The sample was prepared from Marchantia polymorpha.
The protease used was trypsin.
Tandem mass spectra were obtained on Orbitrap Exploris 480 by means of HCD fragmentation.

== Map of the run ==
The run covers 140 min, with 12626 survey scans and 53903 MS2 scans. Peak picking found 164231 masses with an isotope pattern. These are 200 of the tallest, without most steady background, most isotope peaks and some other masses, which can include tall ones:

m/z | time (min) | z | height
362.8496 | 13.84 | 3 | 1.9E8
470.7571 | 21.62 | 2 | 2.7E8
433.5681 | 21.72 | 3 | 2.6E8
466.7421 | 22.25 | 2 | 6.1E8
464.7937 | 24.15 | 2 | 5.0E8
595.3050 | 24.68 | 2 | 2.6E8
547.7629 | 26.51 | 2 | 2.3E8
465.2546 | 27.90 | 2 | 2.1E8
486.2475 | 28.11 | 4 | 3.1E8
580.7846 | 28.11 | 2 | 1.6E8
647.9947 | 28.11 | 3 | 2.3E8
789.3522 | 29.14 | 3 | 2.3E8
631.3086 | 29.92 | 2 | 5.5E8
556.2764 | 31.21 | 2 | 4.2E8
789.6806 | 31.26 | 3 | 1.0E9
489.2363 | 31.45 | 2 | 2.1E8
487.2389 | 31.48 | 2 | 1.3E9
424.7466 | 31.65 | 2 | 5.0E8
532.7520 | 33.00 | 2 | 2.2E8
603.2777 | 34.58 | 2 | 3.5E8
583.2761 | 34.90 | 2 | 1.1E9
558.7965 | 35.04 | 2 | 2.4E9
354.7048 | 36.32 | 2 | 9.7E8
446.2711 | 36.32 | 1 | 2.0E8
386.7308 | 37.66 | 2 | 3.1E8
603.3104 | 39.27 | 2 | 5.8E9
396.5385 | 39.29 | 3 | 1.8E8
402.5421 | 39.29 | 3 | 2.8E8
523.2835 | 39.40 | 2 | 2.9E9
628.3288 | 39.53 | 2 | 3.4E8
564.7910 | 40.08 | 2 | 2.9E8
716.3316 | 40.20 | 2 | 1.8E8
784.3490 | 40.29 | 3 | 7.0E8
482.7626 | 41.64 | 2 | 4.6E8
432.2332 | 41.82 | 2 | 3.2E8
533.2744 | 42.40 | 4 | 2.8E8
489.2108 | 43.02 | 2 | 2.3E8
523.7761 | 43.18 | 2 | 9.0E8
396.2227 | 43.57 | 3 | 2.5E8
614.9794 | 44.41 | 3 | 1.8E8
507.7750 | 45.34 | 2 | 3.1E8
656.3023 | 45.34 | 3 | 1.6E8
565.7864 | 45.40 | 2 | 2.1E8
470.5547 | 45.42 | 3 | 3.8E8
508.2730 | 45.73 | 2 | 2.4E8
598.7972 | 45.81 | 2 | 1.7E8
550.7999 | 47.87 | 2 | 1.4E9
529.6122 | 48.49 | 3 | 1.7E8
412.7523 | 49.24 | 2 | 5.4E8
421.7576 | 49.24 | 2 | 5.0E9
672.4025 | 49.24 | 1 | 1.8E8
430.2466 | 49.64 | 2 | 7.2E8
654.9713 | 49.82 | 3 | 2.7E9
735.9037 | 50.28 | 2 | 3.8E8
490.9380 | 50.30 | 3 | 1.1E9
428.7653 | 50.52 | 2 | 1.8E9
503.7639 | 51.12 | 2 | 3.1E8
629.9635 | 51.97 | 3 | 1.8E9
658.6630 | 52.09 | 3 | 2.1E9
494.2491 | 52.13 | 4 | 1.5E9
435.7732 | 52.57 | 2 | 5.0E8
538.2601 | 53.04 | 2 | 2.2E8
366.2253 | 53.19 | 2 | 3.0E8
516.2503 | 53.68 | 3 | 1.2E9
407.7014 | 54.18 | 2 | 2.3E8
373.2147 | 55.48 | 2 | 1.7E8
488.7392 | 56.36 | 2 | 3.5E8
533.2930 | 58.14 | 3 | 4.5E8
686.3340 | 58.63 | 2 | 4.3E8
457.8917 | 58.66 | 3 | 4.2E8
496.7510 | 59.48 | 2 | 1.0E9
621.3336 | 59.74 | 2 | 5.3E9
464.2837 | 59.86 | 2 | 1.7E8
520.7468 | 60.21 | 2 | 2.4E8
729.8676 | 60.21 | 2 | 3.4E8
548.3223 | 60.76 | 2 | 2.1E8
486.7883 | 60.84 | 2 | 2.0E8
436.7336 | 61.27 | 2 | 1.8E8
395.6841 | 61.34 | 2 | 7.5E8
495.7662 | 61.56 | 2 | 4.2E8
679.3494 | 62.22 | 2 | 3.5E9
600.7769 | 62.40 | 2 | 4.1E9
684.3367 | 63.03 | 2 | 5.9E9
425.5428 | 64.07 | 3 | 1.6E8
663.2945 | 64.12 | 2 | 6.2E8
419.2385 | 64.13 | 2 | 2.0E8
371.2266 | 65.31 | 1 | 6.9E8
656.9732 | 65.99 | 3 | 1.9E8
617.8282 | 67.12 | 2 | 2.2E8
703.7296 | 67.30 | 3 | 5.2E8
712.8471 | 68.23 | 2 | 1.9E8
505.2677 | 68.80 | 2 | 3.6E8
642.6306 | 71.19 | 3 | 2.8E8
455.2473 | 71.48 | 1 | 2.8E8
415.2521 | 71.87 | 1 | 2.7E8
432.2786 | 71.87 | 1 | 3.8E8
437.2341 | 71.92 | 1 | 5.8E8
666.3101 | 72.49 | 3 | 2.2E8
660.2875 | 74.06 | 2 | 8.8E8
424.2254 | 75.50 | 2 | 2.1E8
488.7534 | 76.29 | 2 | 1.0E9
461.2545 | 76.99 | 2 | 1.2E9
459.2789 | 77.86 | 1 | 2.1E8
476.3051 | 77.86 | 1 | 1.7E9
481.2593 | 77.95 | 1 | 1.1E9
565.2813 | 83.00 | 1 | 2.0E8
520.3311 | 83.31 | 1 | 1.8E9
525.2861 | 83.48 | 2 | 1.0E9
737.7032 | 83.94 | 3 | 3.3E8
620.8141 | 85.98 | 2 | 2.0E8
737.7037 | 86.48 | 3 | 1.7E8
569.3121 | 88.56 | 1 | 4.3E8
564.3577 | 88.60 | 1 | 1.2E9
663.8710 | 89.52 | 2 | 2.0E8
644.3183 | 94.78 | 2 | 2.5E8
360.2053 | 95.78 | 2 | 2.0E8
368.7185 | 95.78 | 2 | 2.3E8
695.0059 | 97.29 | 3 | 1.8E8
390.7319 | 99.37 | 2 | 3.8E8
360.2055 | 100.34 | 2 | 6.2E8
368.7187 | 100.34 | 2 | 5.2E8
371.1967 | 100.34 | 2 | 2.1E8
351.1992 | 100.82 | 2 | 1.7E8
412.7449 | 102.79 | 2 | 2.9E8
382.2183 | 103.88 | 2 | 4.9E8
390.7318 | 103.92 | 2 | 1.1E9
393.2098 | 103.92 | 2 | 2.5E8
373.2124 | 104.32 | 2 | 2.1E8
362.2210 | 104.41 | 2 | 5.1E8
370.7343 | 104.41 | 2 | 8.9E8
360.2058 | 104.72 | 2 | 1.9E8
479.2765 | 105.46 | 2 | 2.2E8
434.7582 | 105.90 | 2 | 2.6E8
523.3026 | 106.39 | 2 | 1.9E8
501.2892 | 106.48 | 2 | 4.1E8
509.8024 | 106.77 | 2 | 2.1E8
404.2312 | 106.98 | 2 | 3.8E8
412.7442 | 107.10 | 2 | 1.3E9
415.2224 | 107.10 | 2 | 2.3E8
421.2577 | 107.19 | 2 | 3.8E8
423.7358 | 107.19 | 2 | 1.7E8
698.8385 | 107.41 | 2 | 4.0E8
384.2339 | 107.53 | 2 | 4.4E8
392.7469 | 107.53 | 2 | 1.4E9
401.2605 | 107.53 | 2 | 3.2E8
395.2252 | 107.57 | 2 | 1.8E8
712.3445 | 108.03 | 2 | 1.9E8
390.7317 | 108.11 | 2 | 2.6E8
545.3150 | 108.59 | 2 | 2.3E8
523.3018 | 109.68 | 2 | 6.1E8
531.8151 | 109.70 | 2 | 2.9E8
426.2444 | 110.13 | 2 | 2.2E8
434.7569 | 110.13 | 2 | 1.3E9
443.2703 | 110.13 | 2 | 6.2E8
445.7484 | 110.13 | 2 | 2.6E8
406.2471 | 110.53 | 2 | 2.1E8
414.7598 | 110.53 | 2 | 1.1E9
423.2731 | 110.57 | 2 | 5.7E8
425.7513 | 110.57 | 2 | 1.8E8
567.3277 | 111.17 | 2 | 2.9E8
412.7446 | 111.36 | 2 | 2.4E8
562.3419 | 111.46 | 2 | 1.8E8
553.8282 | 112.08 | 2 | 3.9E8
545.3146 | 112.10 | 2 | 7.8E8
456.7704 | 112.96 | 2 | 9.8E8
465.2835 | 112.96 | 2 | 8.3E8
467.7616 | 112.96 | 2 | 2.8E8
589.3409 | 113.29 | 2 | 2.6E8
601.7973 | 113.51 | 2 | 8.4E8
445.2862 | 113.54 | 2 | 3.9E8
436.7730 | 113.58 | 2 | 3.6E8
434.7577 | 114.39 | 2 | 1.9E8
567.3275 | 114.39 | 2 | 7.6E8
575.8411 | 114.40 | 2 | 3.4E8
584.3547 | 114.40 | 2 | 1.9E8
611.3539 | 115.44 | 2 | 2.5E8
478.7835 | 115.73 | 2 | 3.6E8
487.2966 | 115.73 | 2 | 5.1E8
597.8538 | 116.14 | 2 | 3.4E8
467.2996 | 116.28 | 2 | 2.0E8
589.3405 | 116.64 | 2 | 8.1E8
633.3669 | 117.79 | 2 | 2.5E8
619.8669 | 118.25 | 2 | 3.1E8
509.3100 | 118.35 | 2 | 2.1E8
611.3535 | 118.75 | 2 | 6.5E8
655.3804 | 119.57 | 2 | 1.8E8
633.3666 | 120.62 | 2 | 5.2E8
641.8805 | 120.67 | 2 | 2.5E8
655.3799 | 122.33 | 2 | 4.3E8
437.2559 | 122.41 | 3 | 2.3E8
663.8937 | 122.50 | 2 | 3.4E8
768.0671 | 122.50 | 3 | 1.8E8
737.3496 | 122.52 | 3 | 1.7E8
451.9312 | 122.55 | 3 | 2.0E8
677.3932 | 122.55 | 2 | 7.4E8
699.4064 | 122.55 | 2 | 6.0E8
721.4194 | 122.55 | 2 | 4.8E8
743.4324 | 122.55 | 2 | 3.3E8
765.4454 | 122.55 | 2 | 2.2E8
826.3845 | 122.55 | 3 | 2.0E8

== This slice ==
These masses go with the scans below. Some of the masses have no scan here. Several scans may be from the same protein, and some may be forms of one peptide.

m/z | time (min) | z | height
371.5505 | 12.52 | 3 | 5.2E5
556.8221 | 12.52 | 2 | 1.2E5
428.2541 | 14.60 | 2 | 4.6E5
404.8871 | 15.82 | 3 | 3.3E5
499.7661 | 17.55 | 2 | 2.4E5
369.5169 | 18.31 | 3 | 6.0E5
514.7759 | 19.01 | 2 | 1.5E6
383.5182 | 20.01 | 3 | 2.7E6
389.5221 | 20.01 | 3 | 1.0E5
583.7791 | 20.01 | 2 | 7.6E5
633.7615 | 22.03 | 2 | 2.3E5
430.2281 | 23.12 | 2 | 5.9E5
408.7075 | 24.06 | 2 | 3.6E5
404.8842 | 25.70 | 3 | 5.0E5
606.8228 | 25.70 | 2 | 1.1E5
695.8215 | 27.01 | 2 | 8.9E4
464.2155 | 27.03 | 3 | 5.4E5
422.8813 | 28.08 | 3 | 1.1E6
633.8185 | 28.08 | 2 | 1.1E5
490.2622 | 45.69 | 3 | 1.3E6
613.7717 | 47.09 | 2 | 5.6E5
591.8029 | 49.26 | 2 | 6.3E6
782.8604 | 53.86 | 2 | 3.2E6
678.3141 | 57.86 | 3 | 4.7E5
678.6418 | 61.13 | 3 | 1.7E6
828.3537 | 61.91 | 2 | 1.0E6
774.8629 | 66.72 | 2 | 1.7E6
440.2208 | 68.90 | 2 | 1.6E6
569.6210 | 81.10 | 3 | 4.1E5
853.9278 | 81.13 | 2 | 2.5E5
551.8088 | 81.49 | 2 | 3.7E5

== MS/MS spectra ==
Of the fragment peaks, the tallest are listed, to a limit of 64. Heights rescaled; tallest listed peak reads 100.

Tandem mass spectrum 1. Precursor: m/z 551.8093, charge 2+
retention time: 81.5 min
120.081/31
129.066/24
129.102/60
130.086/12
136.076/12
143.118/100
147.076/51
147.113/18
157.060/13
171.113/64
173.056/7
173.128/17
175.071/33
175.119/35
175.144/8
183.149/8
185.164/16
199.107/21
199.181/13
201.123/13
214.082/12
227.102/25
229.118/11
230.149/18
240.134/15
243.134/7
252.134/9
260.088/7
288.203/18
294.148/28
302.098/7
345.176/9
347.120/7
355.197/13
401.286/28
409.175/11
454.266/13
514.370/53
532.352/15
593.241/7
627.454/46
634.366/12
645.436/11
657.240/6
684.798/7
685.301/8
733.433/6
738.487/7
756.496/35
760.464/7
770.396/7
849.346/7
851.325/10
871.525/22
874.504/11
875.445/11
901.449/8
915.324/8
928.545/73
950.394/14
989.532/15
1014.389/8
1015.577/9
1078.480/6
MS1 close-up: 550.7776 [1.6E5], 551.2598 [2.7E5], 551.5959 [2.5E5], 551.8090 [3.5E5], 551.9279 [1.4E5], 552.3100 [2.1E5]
Assignment: SSGDELLLIR - 99%
Fragment matches:
ion	m/z
a2	147.076
b2-H2O	157.060
b2	175.071
y1	175.119
b3-H2O	214.082
int(SGD)	260.088
y2	288.203
int(GDE)	302.098
b4	347.120
y3	401.286
y4	514.370
y5	627.454
y6-H2O	738.487
y6	756.496
y7	871.525
y8	928.545
y9	1015.577

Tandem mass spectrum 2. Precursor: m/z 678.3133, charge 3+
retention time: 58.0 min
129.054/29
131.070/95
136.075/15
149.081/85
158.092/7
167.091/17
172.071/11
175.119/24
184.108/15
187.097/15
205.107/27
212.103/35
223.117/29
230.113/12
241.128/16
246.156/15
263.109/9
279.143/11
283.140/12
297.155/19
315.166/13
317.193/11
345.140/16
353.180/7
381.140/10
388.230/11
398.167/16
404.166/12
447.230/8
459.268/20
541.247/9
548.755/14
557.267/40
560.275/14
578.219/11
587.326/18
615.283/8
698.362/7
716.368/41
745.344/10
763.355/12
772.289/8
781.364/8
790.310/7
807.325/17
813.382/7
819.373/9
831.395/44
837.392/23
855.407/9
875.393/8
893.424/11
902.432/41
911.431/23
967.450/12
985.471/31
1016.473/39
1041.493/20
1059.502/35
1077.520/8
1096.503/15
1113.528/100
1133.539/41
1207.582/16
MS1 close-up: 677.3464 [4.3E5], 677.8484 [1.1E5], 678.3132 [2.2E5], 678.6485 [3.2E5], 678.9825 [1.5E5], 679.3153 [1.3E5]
Assignment: TQDYAGNGLPNADEQAAAAR - 99%
Fragment matches:
ion	m/z
Imm-Y	136.075
y1-NH3	158.092
int(GN)	172.071
y1	175.119
b2-H2O	212.103
b2	230.113
y2	246.156
int(PNA)	283.140
y3	317.193
b3	345.140
y4	388.230
int(PNAD)	398.167
y5	459.268
y11-NH3++	548.755
y11++	557.267
y6	587.326
y7-H2O	698.362
y7	716.368
b8	807.325
y8-H2O	813.382
y8	831.395
y9	902.432
y10	1016.473
y11-NH3	1096.503
y11	1113.528

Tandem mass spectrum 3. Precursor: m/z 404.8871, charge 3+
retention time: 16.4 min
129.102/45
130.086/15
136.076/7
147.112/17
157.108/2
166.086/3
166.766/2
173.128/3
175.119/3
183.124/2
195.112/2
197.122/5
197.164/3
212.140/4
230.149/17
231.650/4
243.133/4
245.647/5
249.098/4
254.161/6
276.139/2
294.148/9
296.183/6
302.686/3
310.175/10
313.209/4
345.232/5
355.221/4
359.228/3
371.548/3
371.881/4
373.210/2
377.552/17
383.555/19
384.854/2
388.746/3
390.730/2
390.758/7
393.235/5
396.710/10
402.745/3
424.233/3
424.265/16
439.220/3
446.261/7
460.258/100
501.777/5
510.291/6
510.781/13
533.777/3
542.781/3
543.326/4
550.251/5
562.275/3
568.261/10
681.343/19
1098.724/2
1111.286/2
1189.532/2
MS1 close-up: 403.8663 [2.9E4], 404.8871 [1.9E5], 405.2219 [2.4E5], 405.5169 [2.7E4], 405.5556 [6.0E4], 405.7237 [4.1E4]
Assignment: RRPPPLSDM(+15.99)K - 99%
Fragment matches:
ion	m/z
y1-H2O	129.102
y1-NH3	130.086
y1	147.112
b2++	157.108
b3-NH3++	197.122
y2-CH4SO	230.149
b4-NH3++	245.647
b4++	254.161
y2-H2O	276.139
y2	294.148
b2-NH3	296.183
b5++	302.686
b2	313.209
b6++	359.228
precursor-CH4SO+++	383.555
b3-NH3	393.235
b7++	402.745
b8++	460.258
b9++	533.777

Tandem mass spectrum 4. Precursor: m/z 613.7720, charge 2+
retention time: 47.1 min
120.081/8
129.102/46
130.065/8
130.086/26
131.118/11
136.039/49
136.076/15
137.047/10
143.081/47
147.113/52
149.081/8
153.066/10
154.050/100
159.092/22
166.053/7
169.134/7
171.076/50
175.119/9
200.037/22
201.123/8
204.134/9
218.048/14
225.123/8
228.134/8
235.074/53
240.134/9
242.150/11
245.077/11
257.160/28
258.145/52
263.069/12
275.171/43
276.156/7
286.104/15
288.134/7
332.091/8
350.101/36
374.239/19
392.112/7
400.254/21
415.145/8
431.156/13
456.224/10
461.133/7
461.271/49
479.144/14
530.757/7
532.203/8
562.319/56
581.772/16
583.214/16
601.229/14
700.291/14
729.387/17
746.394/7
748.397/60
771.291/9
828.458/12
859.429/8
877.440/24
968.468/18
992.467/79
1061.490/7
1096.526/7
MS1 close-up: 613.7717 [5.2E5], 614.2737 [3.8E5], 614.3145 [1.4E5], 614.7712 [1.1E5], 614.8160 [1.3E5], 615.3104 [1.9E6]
Assignment: SM(+15.99)DEWTSVQK - 99%
Fragment matches:
ion	m/z
y1-H2O	129.102
y1-NH3	130.086
y1	147.113
Imm-W	159.092
b2-CH4SO	171.076
int(VQ)	228.134
b2	235.074
int(DE)	245.077
y2-H2O	257.160
y2-NH3	258.145
int(M(+15.99)D)	263.069
y2	275.171
b3-CH4SO	286.104
int(WT)	288.134
b3-H2O	332.091
b3	350.101
y3	374.239
int(M(+15.99)DE)	392.112
b4-CH4SO	415.145
int(DEW)	431.156
b4-H2O	461.133
y4	461.271
b4	479.144
int(DEWT)	532.203
y5	562.319
precursor-CH4SO++	581.772
b5-CH4SO	601.229
y6	748.397
y7-H2O	859.429
y7	877.440
y8	992.467

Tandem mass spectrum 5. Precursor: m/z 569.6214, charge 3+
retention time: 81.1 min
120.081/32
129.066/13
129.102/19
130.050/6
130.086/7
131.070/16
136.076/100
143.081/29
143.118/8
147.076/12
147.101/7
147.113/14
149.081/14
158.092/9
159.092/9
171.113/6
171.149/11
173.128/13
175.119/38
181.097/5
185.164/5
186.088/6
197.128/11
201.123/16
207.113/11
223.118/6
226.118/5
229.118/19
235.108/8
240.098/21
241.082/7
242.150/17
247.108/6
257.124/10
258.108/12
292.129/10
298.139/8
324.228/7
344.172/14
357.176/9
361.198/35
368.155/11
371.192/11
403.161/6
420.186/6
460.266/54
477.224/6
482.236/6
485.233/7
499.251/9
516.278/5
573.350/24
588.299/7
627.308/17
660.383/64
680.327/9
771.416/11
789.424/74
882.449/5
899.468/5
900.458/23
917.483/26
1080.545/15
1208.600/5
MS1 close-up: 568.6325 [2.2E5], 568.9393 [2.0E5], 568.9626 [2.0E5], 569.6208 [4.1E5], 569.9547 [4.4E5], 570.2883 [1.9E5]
Assignment: AAVEQQYQESLVWR - 99%
Fragment matches:
ion	m/z
Imm-Y	136.076
b2	143.081
int(AV-CO)	143.118
y1-NH3	158.092
Imm-W	159.092
int(AV)	171.113
int(SL-CO)	173.128
y1	175.119
int(SL)	201.123
int(VE)	229.118
int(EQ-H2O)	240.098
b3	242.150
int(QQ)	257.124
int(EQ)	258.108
int(QY)	292.129
y2-NH3	344.172
int(VEQ)	357.176
y2	361.198
b4	371.192
int(QQY)	420.186
y3	460.266
int(VEQQ)	485.233
b5	499.251
y4	573.350
b6	627.308
y5	660.383
y6-H2O	771.416
y6	789.424
y7-H2O	899.468
y7-NH3	900.458
y7	917.483
y8	1080.545
y9	1208.600

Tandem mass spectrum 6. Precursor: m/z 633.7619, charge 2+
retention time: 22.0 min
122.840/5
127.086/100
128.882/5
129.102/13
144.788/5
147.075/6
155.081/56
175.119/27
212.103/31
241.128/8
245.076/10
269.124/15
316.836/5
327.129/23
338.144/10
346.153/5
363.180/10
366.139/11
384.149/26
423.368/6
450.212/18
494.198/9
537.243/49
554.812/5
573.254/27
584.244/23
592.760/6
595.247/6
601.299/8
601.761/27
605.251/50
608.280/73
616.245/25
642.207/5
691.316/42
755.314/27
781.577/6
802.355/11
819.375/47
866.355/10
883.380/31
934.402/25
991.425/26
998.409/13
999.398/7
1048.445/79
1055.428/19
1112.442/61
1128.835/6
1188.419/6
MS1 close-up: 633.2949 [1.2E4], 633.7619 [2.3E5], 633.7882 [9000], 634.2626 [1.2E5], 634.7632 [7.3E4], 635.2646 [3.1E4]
Assignment: GPGGDQM(+15.99)ASSGMR - 99%
Fragment matches:
ion	m/z
a2	127.086
b2	155.081
y1	175.119
b3	212.103
a4	241.128
b4	269.124
int(PGGD)	327.129
y3-NH3	346.153
y3	363.180
b5-H2O	366.139
b5	384.149
y4	450.212
b6-H2O	494.198
y5	537.243
y12-CH4SO++	573.254
b7-CH4SO	595.247
precursor-CH4SO++	601.761
y12++	605.251
y6	608.280
y7-CH4SO	691.316
y7	755.314
y8-CH4SO	819.375
y8-NH3	866.355
y8	883.380
y9-CH4SO	934.402
y10-CH4SO	991.425
y9	998.409
y11-CH4SO	1048.445
y10	1055.428
y11	1112.442

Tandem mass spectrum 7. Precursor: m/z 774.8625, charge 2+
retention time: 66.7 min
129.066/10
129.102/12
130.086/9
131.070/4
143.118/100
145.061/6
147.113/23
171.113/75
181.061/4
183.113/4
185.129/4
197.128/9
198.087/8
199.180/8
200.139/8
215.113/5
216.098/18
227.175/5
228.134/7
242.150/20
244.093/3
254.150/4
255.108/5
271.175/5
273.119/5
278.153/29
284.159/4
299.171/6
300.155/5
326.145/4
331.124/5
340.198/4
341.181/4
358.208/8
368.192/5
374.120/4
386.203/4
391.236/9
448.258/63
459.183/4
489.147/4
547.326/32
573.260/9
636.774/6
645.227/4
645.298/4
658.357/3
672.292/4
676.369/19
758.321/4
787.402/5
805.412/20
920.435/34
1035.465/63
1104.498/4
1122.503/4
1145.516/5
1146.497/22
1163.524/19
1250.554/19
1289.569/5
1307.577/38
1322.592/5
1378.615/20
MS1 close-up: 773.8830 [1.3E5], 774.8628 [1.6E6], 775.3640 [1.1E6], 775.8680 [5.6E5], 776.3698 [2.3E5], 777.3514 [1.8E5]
Assignment: GLAGSQDDEEVGLMK - 99%
Fragment matches:
ion	m/z
int(AG)	129.066
y1-H2O	129.102
y1-NH3	130.086
a2	143.118
int(GS)	145.061
y1	147.113
b2	171.113
int(LA)	185.129
int(SQ-H2O)	198.087
int(SQ)	216.098
b3	242.150
int(QD)	244.093
int(GSQ-H2O)	255.108
a4	271.175
int(GSQ)	273.119
y2	278.153
b4	299.171
int(SQD)	331.124
a5	358.208
b5-H2O	368.192
int(DEE)	374.120
b5	386.203
y3	391.236
y4	448.258
int(DDEE)	489.147
y5	547.326
y10-H2O++	573.260
y6-H2O	658.357
y6	676.369
y7-H2O	787.402
y7	805.412
y8	920.435
y9	1035.465
y10-H2O	1145.516
y10-NH3	1146.497
y10	1163.524
y11	1250.554
y12-H2O	1289.569
y12	1307.577
y13	1378.615

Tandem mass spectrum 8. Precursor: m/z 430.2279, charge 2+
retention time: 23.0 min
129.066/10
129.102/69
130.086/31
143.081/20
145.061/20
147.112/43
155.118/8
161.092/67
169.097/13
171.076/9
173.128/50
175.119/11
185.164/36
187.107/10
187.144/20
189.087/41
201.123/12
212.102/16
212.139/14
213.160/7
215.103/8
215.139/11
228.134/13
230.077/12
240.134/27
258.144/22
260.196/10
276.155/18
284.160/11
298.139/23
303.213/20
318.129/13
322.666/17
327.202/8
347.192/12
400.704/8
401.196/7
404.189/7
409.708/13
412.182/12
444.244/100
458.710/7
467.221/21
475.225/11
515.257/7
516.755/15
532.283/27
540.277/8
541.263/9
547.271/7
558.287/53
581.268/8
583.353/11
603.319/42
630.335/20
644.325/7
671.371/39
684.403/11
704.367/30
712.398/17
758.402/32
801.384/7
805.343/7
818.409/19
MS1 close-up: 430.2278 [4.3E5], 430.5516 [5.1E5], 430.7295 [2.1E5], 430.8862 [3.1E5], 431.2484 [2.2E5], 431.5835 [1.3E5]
Assignment: TSINPAEK - 99%
Fragment matches:
ion	m/z
y1-H2O	129.102
y1-NH3	130.086
y1	147.112
a2	161.092
b2-H2O	171.076
b2	189.087
y2-H2O	258.144
y2	276.155
b3-H2O	284.160
int(PAE)	298.139
y3	347.192
int(NPAE)	412.182
y4	444.244
y5-H2O	540.277
y5-NH3	541.263
y5	558.287
y6	671.371
y7	758.402

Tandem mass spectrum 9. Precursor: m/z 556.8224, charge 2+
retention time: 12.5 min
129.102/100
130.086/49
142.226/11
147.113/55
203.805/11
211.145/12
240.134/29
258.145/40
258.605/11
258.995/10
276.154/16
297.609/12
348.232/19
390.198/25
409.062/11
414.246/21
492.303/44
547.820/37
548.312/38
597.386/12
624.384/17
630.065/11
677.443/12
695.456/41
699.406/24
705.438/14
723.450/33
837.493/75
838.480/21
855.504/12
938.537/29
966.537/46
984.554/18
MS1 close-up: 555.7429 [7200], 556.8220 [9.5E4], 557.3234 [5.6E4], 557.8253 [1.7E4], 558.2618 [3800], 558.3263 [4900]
Assignment: EKRPLVNEK - 99%
Fragment matches:
ion	m/z
y1-H2O	129.102
y1-NH3	130.086
y1	147.113
int(PL)	211.145
b2-H2O	240.134
b2	258.145
y2	276.154
y3	390.198
b3	414.246
y8++	492.303
precursor-H2O++	547.820
precursor-NH3++	548.312
b5	624.384
a6	695.456
y6	699.406
b6-H2O	705.438
b6	723.450
b7	837.493
y7-NH3	838.480
y7	855.504
a8	938.537
b8	966.537

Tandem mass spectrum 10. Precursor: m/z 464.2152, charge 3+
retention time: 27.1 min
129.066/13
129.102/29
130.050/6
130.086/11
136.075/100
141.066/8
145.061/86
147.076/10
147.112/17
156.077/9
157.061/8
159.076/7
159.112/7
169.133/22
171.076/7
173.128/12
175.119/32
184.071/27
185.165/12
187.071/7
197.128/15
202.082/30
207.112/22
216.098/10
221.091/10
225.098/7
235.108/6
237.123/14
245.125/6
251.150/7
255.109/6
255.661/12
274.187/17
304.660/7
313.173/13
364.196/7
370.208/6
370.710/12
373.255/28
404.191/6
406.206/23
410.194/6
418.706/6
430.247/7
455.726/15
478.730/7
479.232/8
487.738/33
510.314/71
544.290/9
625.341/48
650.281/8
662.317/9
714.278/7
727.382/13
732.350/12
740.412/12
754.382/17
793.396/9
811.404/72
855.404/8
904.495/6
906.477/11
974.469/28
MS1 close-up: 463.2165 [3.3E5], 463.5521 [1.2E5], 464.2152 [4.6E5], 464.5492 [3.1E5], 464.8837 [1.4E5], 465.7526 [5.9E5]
Assignment: SGGSGAYGEN(+0.98)HVVR - 99%
Fragment matches:
ion	m/z
int(GA)	129.066
Imm-Y	136.075
b2	145.061
int(GE-CO)	159.076
y1	175.119
b3-H2O	184.071
int(GE)	187.071
b3	202.082
int(AY-CO)	207.112
int(SGA)	216.098
int(YG)	221.091
int(AY)	235.108
y4++	255.661
y2	274.187
y5-NH3++	304.660
y5++	313.173
y3	373.255
y7++	406.206
y8-H2O++	478.730
y8-H2O++ iso1	479.232
y8++	487.738
y4	510.314
y5	625.341
y6	754.382
y7-H2O	793.396
y7	811.404
y8	974.469

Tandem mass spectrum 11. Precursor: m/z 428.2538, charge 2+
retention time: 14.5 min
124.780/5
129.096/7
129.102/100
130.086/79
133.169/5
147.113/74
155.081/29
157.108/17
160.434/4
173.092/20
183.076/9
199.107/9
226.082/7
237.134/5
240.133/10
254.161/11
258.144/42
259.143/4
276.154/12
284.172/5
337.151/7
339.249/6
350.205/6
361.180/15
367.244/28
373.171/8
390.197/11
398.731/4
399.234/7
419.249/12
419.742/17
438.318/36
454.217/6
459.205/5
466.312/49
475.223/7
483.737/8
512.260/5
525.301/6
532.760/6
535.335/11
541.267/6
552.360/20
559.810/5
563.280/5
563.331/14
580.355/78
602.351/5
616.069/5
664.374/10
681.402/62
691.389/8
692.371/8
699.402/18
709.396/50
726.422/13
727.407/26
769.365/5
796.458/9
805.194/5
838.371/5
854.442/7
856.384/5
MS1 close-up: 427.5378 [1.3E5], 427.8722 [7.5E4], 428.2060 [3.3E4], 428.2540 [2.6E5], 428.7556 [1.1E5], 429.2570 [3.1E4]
Relative to scan 9, the neutral mass is about 257.14 Da lighter. Shared peaks include scan 9's y1, y2, y3 and y6. Moved by the same mass: that scan's b5 to 367.244 (b3 here), b6 to 466.312 (b4 here), b7 to 580.355 (b5 here), b8 to 709.396 (b6 here).
Assignment: RPLVNEK - 99%
Fragment matches:
ion	m/z
y1-H2O	129.102
y1-NH3	130.086
y1	147.113
b2-NH3	237.134
b2	254.161
y2-H2O	258.144
y2	276.154
a3	339.249
y6++	350.205
b3	367.244
y3-NH3	373.171
y3	390.197
precursor-H2O++	419.249
precursor-NH3++	419.742
a4	438.318
b4	466.312
a5	552.360
b5-NH3	563.331
b5	580.355
y5	602.351
a6	681.402
b6-H2O	691.389
b6-NH3	692.371
y6	699.402
b6	709.396

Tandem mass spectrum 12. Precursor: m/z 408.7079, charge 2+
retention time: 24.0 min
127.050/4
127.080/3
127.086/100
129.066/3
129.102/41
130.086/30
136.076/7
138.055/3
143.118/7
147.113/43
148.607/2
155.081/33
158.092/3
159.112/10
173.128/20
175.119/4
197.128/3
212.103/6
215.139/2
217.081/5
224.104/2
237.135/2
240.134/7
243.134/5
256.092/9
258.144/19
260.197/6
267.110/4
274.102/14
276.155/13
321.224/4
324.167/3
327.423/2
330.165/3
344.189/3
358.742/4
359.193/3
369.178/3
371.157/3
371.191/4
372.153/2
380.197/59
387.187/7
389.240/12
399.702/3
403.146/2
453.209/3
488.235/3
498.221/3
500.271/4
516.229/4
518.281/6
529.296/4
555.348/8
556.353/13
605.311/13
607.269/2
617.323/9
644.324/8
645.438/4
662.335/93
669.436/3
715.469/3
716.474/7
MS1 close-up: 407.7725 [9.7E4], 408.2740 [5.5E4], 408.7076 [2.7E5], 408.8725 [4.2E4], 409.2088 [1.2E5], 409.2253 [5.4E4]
Assignment: GPGSELEK - 99%
Fragment matches:
ion	m/z
a2	127.086
y1-H2O	129.102
y1-NH3	130.086
y1	147.113
b2	155.081
b3	212.103
int(EL-CO)	215.139
int(SE)	217.081
int(EL)	243.134
int(GSE-H2O)	256.092
y2-H2O	258.144
int(GSE)	274.102
y2	276.155
int(SEL)	330.165
int(PGSE)	371.157
y7-H2O++	371.191
y7++	380.197
int(GSEL)	387.187
y3	389.240
precursor-H2O++	399.702
y4-H2O	500.271
y4	518.281
y5	605.311
y6-H2O	644.324
y6	662.335

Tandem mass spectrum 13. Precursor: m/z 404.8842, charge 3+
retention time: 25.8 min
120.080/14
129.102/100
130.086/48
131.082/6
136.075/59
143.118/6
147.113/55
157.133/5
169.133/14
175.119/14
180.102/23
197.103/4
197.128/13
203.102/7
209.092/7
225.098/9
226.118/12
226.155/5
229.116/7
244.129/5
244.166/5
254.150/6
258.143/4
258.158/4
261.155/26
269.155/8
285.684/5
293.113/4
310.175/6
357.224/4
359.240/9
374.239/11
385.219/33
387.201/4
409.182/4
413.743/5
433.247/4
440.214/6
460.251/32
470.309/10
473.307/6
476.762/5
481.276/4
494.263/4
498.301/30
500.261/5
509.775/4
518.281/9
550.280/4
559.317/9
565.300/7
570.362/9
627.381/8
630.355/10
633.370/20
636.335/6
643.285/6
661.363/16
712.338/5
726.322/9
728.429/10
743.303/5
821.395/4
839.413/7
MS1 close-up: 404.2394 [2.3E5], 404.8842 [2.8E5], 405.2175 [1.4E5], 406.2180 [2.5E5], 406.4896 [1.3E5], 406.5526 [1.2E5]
Assignment: LM(+15.99)SHTGPVLNK - 99%
Fragment matches:
ion	m/z
y1-H2O	129.102
y1-NH3	130.086
y2++	131.082
y1	147.113
b2-CH4SO	197.128
y2-NH3	244.129
int(GPV)	254.150
y2	261.155
y5++	285.684
y3	374.239
y8++	433.247
y4	473.307
y9++	476.762
y10-CH4SO++	518.281
y10++	550.280
y5	570.362
y6	627.381
b6	643.285
y7	728.429
b8-H2O	821.395
b8	839.413

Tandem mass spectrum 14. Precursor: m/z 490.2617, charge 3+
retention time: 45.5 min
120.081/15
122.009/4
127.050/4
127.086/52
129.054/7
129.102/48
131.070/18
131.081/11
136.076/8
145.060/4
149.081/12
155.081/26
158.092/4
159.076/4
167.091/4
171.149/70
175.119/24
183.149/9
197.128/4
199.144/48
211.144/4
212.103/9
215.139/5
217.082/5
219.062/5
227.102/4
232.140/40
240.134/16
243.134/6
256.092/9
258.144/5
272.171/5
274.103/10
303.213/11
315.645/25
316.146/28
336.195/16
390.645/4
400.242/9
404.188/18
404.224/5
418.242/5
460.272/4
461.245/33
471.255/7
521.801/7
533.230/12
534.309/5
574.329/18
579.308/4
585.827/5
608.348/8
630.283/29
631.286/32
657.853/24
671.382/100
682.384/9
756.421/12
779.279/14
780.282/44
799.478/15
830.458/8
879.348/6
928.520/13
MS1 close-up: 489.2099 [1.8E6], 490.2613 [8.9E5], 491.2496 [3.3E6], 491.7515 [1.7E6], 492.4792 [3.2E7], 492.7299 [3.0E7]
Against scan 12, this peptide measures about 652.36 Da heavier. Recurring here: that scan's b2 and b3. Moved by the same mass: that scan's y1 to 799.478 (y8 here), y2 to 928.520 (y9 here).
Assignment: GPGSELEKPLGASAR - 99%
Fragment matches:
ion	m/z
a2	127.086
b2	155.081
y1-NH3	158.092
y1	175.119
b3	212.103
int(GSE-H2O)	256.092
int(GSE)	274.103
y7++	336.195
y8++	400.242
y4	404.224
y5	461.245
y14+++	471.255
y6	574.329
y11++	585.827
y13++	657.853
y7	671.382
y8	799.478
y9	928.520

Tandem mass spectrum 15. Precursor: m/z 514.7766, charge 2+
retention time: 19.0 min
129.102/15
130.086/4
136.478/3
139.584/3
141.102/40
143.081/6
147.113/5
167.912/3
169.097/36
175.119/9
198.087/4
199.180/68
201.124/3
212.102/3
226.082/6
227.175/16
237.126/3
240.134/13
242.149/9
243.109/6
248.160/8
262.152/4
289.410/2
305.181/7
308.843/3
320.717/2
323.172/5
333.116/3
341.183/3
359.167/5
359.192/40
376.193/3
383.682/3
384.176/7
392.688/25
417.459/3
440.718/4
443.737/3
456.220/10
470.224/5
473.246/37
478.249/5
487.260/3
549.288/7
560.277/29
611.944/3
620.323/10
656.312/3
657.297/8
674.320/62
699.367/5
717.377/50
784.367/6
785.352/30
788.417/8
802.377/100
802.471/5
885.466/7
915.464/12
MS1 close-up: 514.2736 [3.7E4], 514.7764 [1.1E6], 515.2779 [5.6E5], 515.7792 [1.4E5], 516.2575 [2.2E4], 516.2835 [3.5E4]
Assignment: IIQNSPNSR - 99%
Fragment matches:
ion	m/z
y1	175.119
a2	199.180
int(PN)	212.102
b2	227.175
y4++	237.126
int(IQ)	242.149
int(QN)	243.109
y2	262.152
y3-NH3	359.167
y3	376.193
y7-H2O++	392.688
y4-NH3	456.220
y4	473.246
y5	560.277
y6-H2O	656.312
y6-NH3	657.297
y6	674.320
y7-H2O	784.367
y7-NH3	785.352
y7	802.377
y8	915.464

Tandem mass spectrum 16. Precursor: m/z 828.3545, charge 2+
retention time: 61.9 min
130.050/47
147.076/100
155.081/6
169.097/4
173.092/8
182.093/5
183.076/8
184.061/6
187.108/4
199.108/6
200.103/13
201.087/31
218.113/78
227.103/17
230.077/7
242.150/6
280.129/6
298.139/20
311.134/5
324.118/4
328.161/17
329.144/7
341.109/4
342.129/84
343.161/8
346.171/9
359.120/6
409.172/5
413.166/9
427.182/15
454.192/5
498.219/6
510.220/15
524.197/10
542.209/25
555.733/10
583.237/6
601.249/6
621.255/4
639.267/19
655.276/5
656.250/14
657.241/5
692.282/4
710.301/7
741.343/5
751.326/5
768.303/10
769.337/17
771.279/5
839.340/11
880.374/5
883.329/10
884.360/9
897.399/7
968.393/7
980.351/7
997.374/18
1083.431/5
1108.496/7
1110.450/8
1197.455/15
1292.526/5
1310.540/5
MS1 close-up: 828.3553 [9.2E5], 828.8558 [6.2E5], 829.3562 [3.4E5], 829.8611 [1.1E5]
Assignment: EAPEDPAEEDNLQAQ - 99%
Fragment matches:
ion	m/z
y1-NH3	130.050
y1	147.076
int(AP)	169.097
a2	173.092
b2-H2O	183.076
int(PE-CO)	199.108
y2-H2O	200.103
b2	201.087
y2	218.113
int(PE)	227.103
int(DN)	230.077
int(LQ)	242.150
b3-H2O	280.129
b3	298.139
int(PED-H2O)	324.118
y3-H2O	328.161
y3-NH3	329.144
int(EDN-H2O)	341.109
int(PED)	342.129
int(DNL)	343.161
y3	346.171
int(EDN)	359.120
b4-H2O	409.172
int(APED)	413.166
b4	427.182
int(PEDPA)	510.220
b5-H2O	524.197
b5	542.209
b6-H2O	621.255
b6	639.267
int(PAEEDN)	656.250
b7-H2O	692.282
b7	710.301
b8	839.340
b9	968.393
b11	1197.455
b12-H2O	1292.526
b12	1310.540

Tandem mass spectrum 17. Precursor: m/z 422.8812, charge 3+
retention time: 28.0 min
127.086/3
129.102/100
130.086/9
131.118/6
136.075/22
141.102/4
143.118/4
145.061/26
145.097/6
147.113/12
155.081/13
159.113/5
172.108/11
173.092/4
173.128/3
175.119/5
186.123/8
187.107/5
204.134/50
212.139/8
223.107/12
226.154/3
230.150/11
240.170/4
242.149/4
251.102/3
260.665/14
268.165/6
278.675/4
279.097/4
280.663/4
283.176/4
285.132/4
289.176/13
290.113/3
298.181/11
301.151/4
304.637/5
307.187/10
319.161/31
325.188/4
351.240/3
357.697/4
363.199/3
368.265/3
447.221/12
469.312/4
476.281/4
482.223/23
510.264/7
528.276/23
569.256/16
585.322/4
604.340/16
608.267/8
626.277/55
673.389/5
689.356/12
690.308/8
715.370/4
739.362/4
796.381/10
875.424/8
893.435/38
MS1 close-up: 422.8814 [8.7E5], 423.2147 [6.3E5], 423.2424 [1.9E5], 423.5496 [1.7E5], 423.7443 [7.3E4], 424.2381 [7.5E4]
Assignment: GSTKPGIGSYDGK - 99%
Fragment matches:
ion	m/z
int(PG-CO)	127.086
y1-H2O	129.102
y1-NH3	130.086
Imm-Y	136.075
b2	145.061
y1	147.113
int(PG)	155.081
y2-H2O	186.123
y2-NH3	187.107
y2	204.134
int(TK-H2O)	212.139
int(SY-CO)	223.107
int(KP)	226.154
int(TK)	230.150
int(SY)	251.102
int(PGI)	268.165
int(YD)	279.097
int(KPG)	283.176
y5++	285.132
y3-H2O	301.151
y6-H2O++	304.637
y3	319.161
int(PGIG)	325.188
y9++	447.221
y4	482.223
b6-H2O	510.264
b6	528.276
y5	569.256
y6-H2O	608.267
y6	626.277
y7	739.362
y8	796.381
y9-H2O	875.424
y9	893.435

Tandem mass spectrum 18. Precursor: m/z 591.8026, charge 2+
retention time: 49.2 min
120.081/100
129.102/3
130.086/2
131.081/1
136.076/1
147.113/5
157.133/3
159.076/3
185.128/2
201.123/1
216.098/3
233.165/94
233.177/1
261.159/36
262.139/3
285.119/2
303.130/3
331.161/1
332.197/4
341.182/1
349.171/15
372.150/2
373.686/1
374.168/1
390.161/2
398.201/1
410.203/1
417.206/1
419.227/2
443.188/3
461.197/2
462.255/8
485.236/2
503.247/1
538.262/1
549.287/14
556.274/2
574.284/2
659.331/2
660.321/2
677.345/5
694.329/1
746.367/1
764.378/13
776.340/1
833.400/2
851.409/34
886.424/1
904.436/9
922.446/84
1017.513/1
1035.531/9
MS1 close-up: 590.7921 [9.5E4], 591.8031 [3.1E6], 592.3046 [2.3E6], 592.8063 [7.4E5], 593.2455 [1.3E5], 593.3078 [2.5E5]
Assignment: FLASSQSLSDK - 99%
Fragment matches:
ion	m/z
Imm-F	120.081
y1-H2O	129.102
y1-NH3	130.086
int(AS-CO)	131.081
y1	147.113
int(LA-CO)	157.133
int(AS)	159.076
int(LA)	185.128
int(SL)	201.123
int(SQ)	216.098
a2	233.165
b2	261.159
y2	262.139
int(SSQ-H2O)	285.119
int(SSQ)	303.130
y3-H2O	331.161
b3	332.197
y3	349.171
y7-H2O++	373.686
int(ASSQ)	374.168
int(SSQS)	390.161
y8-H2O++	417.206
b4	419.227
y4	462.255
y5	549.287
y6-H2O	659.331
y6-NH3	660.321
y6	677.345
y7-H2O	746.367
y7	764.378
y8-H2O	833.400
y8	851.409
b9-NH3	904.436
y9	922.446
y10-H2O	1017.513
y10	1035.531

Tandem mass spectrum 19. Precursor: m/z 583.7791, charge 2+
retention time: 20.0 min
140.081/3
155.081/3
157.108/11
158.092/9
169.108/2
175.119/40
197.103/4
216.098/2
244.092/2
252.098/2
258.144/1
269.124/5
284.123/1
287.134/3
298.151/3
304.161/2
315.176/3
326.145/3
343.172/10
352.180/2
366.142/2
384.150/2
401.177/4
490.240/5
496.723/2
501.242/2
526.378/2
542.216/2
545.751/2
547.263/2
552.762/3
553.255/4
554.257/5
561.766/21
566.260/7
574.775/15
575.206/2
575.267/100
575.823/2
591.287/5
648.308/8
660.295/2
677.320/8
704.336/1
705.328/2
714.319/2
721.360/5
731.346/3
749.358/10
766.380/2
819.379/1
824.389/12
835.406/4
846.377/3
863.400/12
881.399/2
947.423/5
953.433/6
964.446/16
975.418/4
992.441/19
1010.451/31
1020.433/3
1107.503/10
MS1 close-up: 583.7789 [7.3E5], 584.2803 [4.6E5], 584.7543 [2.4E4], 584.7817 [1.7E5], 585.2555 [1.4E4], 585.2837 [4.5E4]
Assignment: RGEFTGTNER - 99%
Fragment matches:
ion	m/z
y1-H2O	157.108
y1-NH3	158.092
y1	175.119
b2-NH3	197.103
int(TN)	216.098
int(NE)	244.092
y2-NH3	287.134
y2	304.161
a3	315.176
b3-NH3	326.145
b3	343.172
y3-NH3	401.177
b4	490.240
b9++	496.723
y4-H2O	501.242
precursor-H2O++	574.775
precursor-NH3++	575.267
b5	591.287
b6	648.308
y6-NH3	660.295
y6	677.320
a7	721.360
b7-H2O	731.346
b7	749.358
y7	824.389
a8	835.406
b8-NH3	846.377
b8	863.400
y8	953.433
a9	964.446
b9-NH3	975.418
b9	992.441
y9	1010.451

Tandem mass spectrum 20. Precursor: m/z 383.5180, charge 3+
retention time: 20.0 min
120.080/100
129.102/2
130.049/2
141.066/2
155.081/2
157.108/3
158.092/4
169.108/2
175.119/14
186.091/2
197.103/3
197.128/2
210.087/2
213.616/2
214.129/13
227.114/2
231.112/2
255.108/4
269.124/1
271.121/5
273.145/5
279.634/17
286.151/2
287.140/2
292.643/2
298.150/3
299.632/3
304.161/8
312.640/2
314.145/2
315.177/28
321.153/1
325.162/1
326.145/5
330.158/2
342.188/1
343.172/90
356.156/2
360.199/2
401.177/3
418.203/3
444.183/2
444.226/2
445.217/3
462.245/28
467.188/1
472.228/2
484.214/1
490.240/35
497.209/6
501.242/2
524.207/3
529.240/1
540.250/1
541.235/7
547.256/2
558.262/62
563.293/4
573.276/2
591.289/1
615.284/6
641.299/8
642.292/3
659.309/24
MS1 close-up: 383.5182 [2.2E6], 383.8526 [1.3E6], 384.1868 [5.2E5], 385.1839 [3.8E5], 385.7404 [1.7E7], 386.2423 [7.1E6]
Against scan 19, the neutral mass is about 18.01 Da lighter. The peaks in common include scan 19's b3, b4, b5, y1 and y2. Moved by the same mass: scan 19's y6 to 659.309.
Assignment: RGEFTGT(-18.01)NER - 90%
Fragment matches:
ion	m/z
Imm-F	120.080
int(GT(-18.01))	141.066
y1-H2O	157.108
y1-NH3	158.092
y1	175.119
b2-NH3	197.103
b2	214.129
int(GT(-18.01)N)	255.108
y5-NH3++	271.121
y5++	279.634
y2-H2O	286.151
y2	304.161
a3	315.177
y6-H2O++	321.153
b3-H2O	325.162
b3-NH3	326.145
y6++	330.158
b3	343.172
int(TGT(-18.01)N)	356.156
y3-NH3	401.177
y3	418.203
a4	462.245
b4-H2O	472.228
y4-NH3	484.214
b4	490.240
y4	501.242
y5-H2O	540.250
y5-NH3	541.235
y5	558.262
a5	563.293
b5-H2O	573.276
b5	591.289
y6-H2O	641.299
y6	659.309

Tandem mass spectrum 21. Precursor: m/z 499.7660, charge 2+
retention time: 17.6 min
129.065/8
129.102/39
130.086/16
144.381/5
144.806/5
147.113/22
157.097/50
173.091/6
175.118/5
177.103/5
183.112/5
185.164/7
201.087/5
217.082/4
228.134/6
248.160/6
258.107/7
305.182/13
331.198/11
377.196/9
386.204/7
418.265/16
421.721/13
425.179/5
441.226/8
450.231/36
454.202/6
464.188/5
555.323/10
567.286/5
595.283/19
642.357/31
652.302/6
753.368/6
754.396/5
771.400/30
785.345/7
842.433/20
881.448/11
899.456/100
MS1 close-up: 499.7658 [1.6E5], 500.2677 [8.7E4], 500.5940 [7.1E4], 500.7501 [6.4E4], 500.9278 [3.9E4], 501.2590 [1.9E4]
Assignment: VGAESHLGTK - 99%
Fragment matches:
ion	m/z
int(GA)	129.065
a2	129.102
y1-NH3	130.086
y1	147.113
b2	157.097
int(AE-CO)	173.091
int(AE)	201.087
int(ES)	217.082
b3	228.134
y2	248.160
int(GAE)	258.107
y3	305.182
y7-H2O++	377.196
y7++	386.204
y4	418.265
y8++	421.721
int(AESH)	425.179
y9-H2O++	441.226
y9++	450.231
y5	555.323
y6	642.357
y7	771.400
y8	842.433
y9-H2O	881.448
y9	899.456

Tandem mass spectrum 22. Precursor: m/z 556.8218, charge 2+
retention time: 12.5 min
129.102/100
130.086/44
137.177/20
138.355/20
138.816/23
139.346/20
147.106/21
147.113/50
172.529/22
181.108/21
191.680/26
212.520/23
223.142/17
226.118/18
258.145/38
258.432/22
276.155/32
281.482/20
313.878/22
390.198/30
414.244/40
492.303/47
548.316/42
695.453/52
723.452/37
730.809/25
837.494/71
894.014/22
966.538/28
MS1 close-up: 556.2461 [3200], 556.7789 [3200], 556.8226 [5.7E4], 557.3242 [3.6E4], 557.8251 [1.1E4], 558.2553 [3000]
The same precursor as scan 9 and at about the same time. Shared peaks include that scan's b3, b6, b7, b8, y1, y2, y3 and y8++.
Assignment: EKRPLVNEK - 99%
Fragment matches:
ion	m/z
y1-H2O	129.102
y1-NH3	130.086
y1	147.113
b2	258.145
y2	276.155
y3	390.198
b3	414.244
y8++	492.303
precursor-NH3++	548.316
a6	695.453
b6	723.452
b7	837.494
b8	966.538

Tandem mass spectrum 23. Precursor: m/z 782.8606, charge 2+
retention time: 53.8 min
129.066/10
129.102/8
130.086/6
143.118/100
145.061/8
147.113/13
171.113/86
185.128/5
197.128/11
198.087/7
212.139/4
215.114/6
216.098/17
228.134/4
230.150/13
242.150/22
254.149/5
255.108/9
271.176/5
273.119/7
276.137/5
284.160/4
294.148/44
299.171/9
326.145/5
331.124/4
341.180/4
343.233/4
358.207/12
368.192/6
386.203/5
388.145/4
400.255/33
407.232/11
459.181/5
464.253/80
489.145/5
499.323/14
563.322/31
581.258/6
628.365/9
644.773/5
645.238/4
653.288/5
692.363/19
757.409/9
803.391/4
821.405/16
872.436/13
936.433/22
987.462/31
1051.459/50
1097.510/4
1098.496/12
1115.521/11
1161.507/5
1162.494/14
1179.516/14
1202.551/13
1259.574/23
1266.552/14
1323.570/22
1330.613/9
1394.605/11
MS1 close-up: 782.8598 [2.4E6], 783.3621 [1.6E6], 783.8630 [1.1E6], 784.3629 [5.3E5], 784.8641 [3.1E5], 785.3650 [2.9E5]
Compared with scan 7, this peptide measures about 16.00 Da heavier. The peaks in common include that scan's b2, b3, b4, b5 and y1. Moved by the same mass: that scan's y2 to 294.148, y3 to 407.232, y4 to 464.253, y5 to 563.322, y6 to 692.363.
Assignment: GLAGSQDDEEVGLM(+15.99)K - 99%
Fragment matches:
ion	m/z
int(AG)	129.066
y1-H2O	129.102
y1-NH3	130.086
a2	143.118
int(GS)	145.061
y1	147.113
b2	171.113
int(LA)	185.128
int(SQ-H2O)	198.087
int(SQ)	216.098
y2-CH4SO	230.150
b3	242.150
int(GSQ-H2O)	255.108
a4	271.176
int(GSQ)	273.119
y2-H2O	276.137
y2	294.148
b4	299.171
int(SQD)	331.124
y3-CH4SO	343.233
a5	358.207
b5-H2O	368.192
b5	386.203
int(GSQD)	388.145
y4-CH4SO	400.255
y3	407.232
y4	464.253
int(DDEE)	489.145
y5-CH4SO	499.323
y5	563.322
y10-H2O++	581.258
y6-CH4SO	628.365
y12-H2O++	653.288
y6	692.363
y7-CH4SO	757.409
y7-H2O	803.391
y7	821.405
y8-CH4SO	872.436
y8	936.433
y9-CH4SO	987.462
y9	1051.459
y10-CH4SO	1115.521
y10-H2O	1161.507
y10-NH3	1162.494
y10	1179.516
y11-CH4SO	1202.551
y12-CH4SO	1259.574
y11	1266.552
y12	1323.570
y13-CH4SO	1330.613
y13	1394.605

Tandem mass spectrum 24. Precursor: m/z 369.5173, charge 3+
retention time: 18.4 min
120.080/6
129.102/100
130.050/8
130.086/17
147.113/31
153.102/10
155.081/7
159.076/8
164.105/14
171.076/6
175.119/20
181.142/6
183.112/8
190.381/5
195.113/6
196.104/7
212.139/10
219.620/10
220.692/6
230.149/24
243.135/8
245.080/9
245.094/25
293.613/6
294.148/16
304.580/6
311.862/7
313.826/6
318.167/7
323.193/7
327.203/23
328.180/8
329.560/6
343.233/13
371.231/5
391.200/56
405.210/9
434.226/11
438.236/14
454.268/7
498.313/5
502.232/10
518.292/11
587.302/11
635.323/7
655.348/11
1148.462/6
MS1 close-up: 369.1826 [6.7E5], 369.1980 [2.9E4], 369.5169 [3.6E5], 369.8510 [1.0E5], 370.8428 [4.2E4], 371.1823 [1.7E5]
Assignment: TKLEDEPM(+15.99)K - 95%
Fragment matches:
ion	m/z
y1-H2O	129.102
y1-NH3	130.086
y1	147.113
y3-CH4SO++	164.105
y3++	196.104
b2-H2O	212.139
b2	230.149
y2	294.148
y3-CH4SO	327.203
b3	343.233
int(KLE)	371.231
y3	391.200
b4-H2O	454.268
y4-H2O	502.232
b5	587.302

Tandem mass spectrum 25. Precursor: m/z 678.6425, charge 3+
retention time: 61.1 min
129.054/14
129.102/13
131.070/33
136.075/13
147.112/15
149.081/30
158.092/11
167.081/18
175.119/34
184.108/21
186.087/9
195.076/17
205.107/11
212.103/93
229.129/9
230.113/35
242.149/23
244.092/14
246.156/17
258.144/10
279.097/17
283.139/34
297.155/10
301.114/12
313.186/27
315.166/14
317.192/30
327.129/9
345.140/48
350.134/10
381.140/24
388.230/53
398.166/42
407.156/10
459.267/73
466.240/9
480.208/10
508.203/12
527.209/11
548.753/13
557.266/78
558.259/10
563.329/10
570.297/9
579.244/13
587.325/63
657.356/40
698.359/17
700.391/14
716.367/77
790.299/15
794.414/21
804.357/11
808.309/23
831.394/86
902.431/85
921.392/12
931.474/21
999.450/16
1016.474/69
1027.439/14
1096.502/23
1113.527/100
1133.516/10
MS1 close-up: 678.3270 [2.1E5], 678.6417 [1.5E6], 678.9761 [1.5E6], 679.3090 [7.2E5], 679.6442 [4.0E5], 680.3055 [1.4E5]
Relative to scan 2, this peptide measures about 0.99 Da heavier. Shared peaks include scan 2's y5, y6, y7, y8, y9, y10, y11 and y11++. Shifted by that mass: that scan's b8 to 808.309.
Assignment: TQDYAGN(+0.98)GLPNADEQAAAAR - 90%
Fragment matches:
ion	m/z
Imm-Y	136.075
y1-NH3	158.092
y1	175.119
int(NA)	186.087
b2-H2O	212.103
y2-NH3	229.129
b2	230.113
int(QD)	244.092
y2	246.156
int(DY)	279.097
int(PNA)	283.139
int(NAD)	301.114
y3	317.192
b3-H2O	327.129
b3	345.140
int(DYA)	350.134
y4	388.230
int(PNAD)	398.166
int(QDY)	407.156
y5	459.267
a4	480.208
b4	508.203
int(PNADE)	527.209
y11-NH3++	548.753
y11++	557.266
y6-NH3	570.297
b5	579.244
y6	587.325
y7-H2O	698.359
y7	716.367
b8-H2O	790.299
b8	808.309
y8	831.394
y9	902.431
b9	921.392
y10-NH3	999.450
y10	1016.474
y11-NH3	1096.502
y11	1113.527

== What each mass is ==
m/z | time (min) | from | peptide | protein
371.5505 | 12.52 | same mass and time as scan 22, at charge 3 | EKRPLVNEK | Sugar phosphate transporter domain-containing protein (A0A176VZI3)
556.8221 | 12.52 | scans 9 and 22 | EKRPLVNEK | Sugar phosphate transporter domain-containing protein (A0A176VZI3)
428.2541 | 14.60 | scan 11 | RPLVNEK | Sugar phosphate transporter domain-containing protein (A0A176VZI3)
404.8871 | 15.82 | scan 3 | RRPPPLSDM(+15.99)K | TOG domain-containing protein (A0AAF6B465)
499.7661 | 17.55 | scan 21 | VGAESHLGTK | Ferredoxin--nitrite reductase, chloroplastic (A0AAF6B4F9)
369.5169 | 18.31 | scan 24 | TKLEDEPM(+15.99)K | Ferredoxin--nitrite reductase, chloroplastic (A0AAF6B4F9)
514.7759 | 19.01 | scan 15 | IIQNSPNSR | TOG domain-containing protein (A0AAF6B465)
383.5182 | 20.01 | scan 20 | RGEFTGT(-18.01)NER | TOG domain-containing protein (A0AAF6B465)
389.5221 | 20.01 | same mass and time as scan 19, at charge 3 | RGEFTGTNER | TOG domain-containing protein (A0AAF6B465)
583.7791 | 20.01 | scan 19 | RGEFTGTNER | TOG domain-containing protein (A0AAF6B465)
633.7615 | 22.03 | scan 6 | GPGGDQM(+15.99)ASSGMR | TOG domain-containing protein (A0AAF6B465)
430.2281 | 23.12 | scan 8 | TSINPAEK | Ferredoxin--nitrite reductase, chloroplastic (A0AAF6B4F9)
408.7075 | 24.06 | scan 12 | GPGSELEK | TOG domain-containing protein (A0AAF6B465)
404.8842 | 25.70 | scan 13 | LM(+15.99)SHTGPVLNK | TOG domain-containing protein (A0AAF6B465)
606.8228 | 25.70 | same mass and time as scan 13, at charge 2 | LM(+15.99)SHTGPVLNK | TOG domain-containing protein (A0AAF6B465)
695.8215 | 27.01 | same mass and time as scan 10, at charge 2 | SGGSGAYGEN(+0.98)HVVR | TOG domain-containing protein (A0AAF6B465)
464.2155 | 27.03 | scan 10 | SGGSGAYGEN(+0.98)HVVR | TOG domain-containing protein (A0AAF6B465)
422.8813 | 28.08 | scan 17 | GSTKPGIGSYDGK | TOG domain-containing protein (A0AAF6B465)
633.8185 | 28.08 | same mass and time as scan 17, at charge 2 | GSTKPGIGSYDGK | TOG domain-containing protein (A0AAF6B465)
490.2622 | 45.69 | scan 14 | GPGSELEKPLGASAR | TOG domain-containing protein (A0AAF6B465)
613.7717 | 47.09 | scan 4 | SM(+15.99)DEWTSVQK | TOG domain-containing protein (A0AAF6B465)
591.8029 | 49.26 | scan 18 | FLASSQSLSDK | TOG domain-containing protein (A0AAF6B465)
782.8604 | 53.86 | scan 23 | GLAGSQDDEEVGLM(+15.99)K | Sugar phosphate transporter domain-containing protein (A0A176VZI3)
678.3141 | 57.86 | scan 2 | TQDYAGNGLPNADEQAAAAR | TOG domain-containing protein (A0AAF6B465)
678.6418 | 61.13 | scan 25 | TQDYAGN(+0.98)GLPNADEQAAAAR | TOG domain-containing protein (A0AAF6B465)
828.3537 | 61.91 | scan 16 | EAPEDPAEEDNLQAQ | TOG domain-containing protein (A0AAF6B465)
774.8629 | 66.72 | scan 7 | GLAGSQDDEEVGLMK | Sugar phosphate transporter domain-containing protein (A0A176VZI3)
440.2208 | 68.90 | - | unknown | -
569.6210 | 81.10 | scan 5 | AAVEQQYQESLVWR | TOG domain-containing protein (A0AAF6B465)
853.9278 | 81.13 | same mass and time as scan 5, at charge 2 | AAVEQQYQESLVWR | TOG domain-containing protein (A0AAF6B465)
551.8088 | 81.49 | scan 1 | SSGDELLLIR | TOG domain-containing protein (A0AAF6B465)

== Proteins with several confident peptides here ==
- Scans 1, 2, 3, 4, 5, 6, 10, 12, 13, 14, 15, 16, 17, 18, 19, 20 and 25: 15 peptides of TOG domain-containing protein (Mp_3g24000, A0AAF6B465). These scans cover residues 371-380, 408-422, 431-450, 452-488, 547-556, 629-639, 655-667, 710-718, 740-753, 777-791 and 831-851 of its 942 residues.
- Scans 7, 9, 11, 22 and 23: 3 peptides of Sugar phosphate transporter domain-containing protein (AXG93_3457s1370, A0A176VZI3). These scans cover residues 309-317 and 321-335 of its 427 residues.
- Scans 8, 21 and 24: 3 peptides of Ferredoxin--nitrite reductase, chloroplastic (Mp_3g24720, A0AAF6B4F9). These scans cover residues 104-120 and 581-590 of its 618 residues.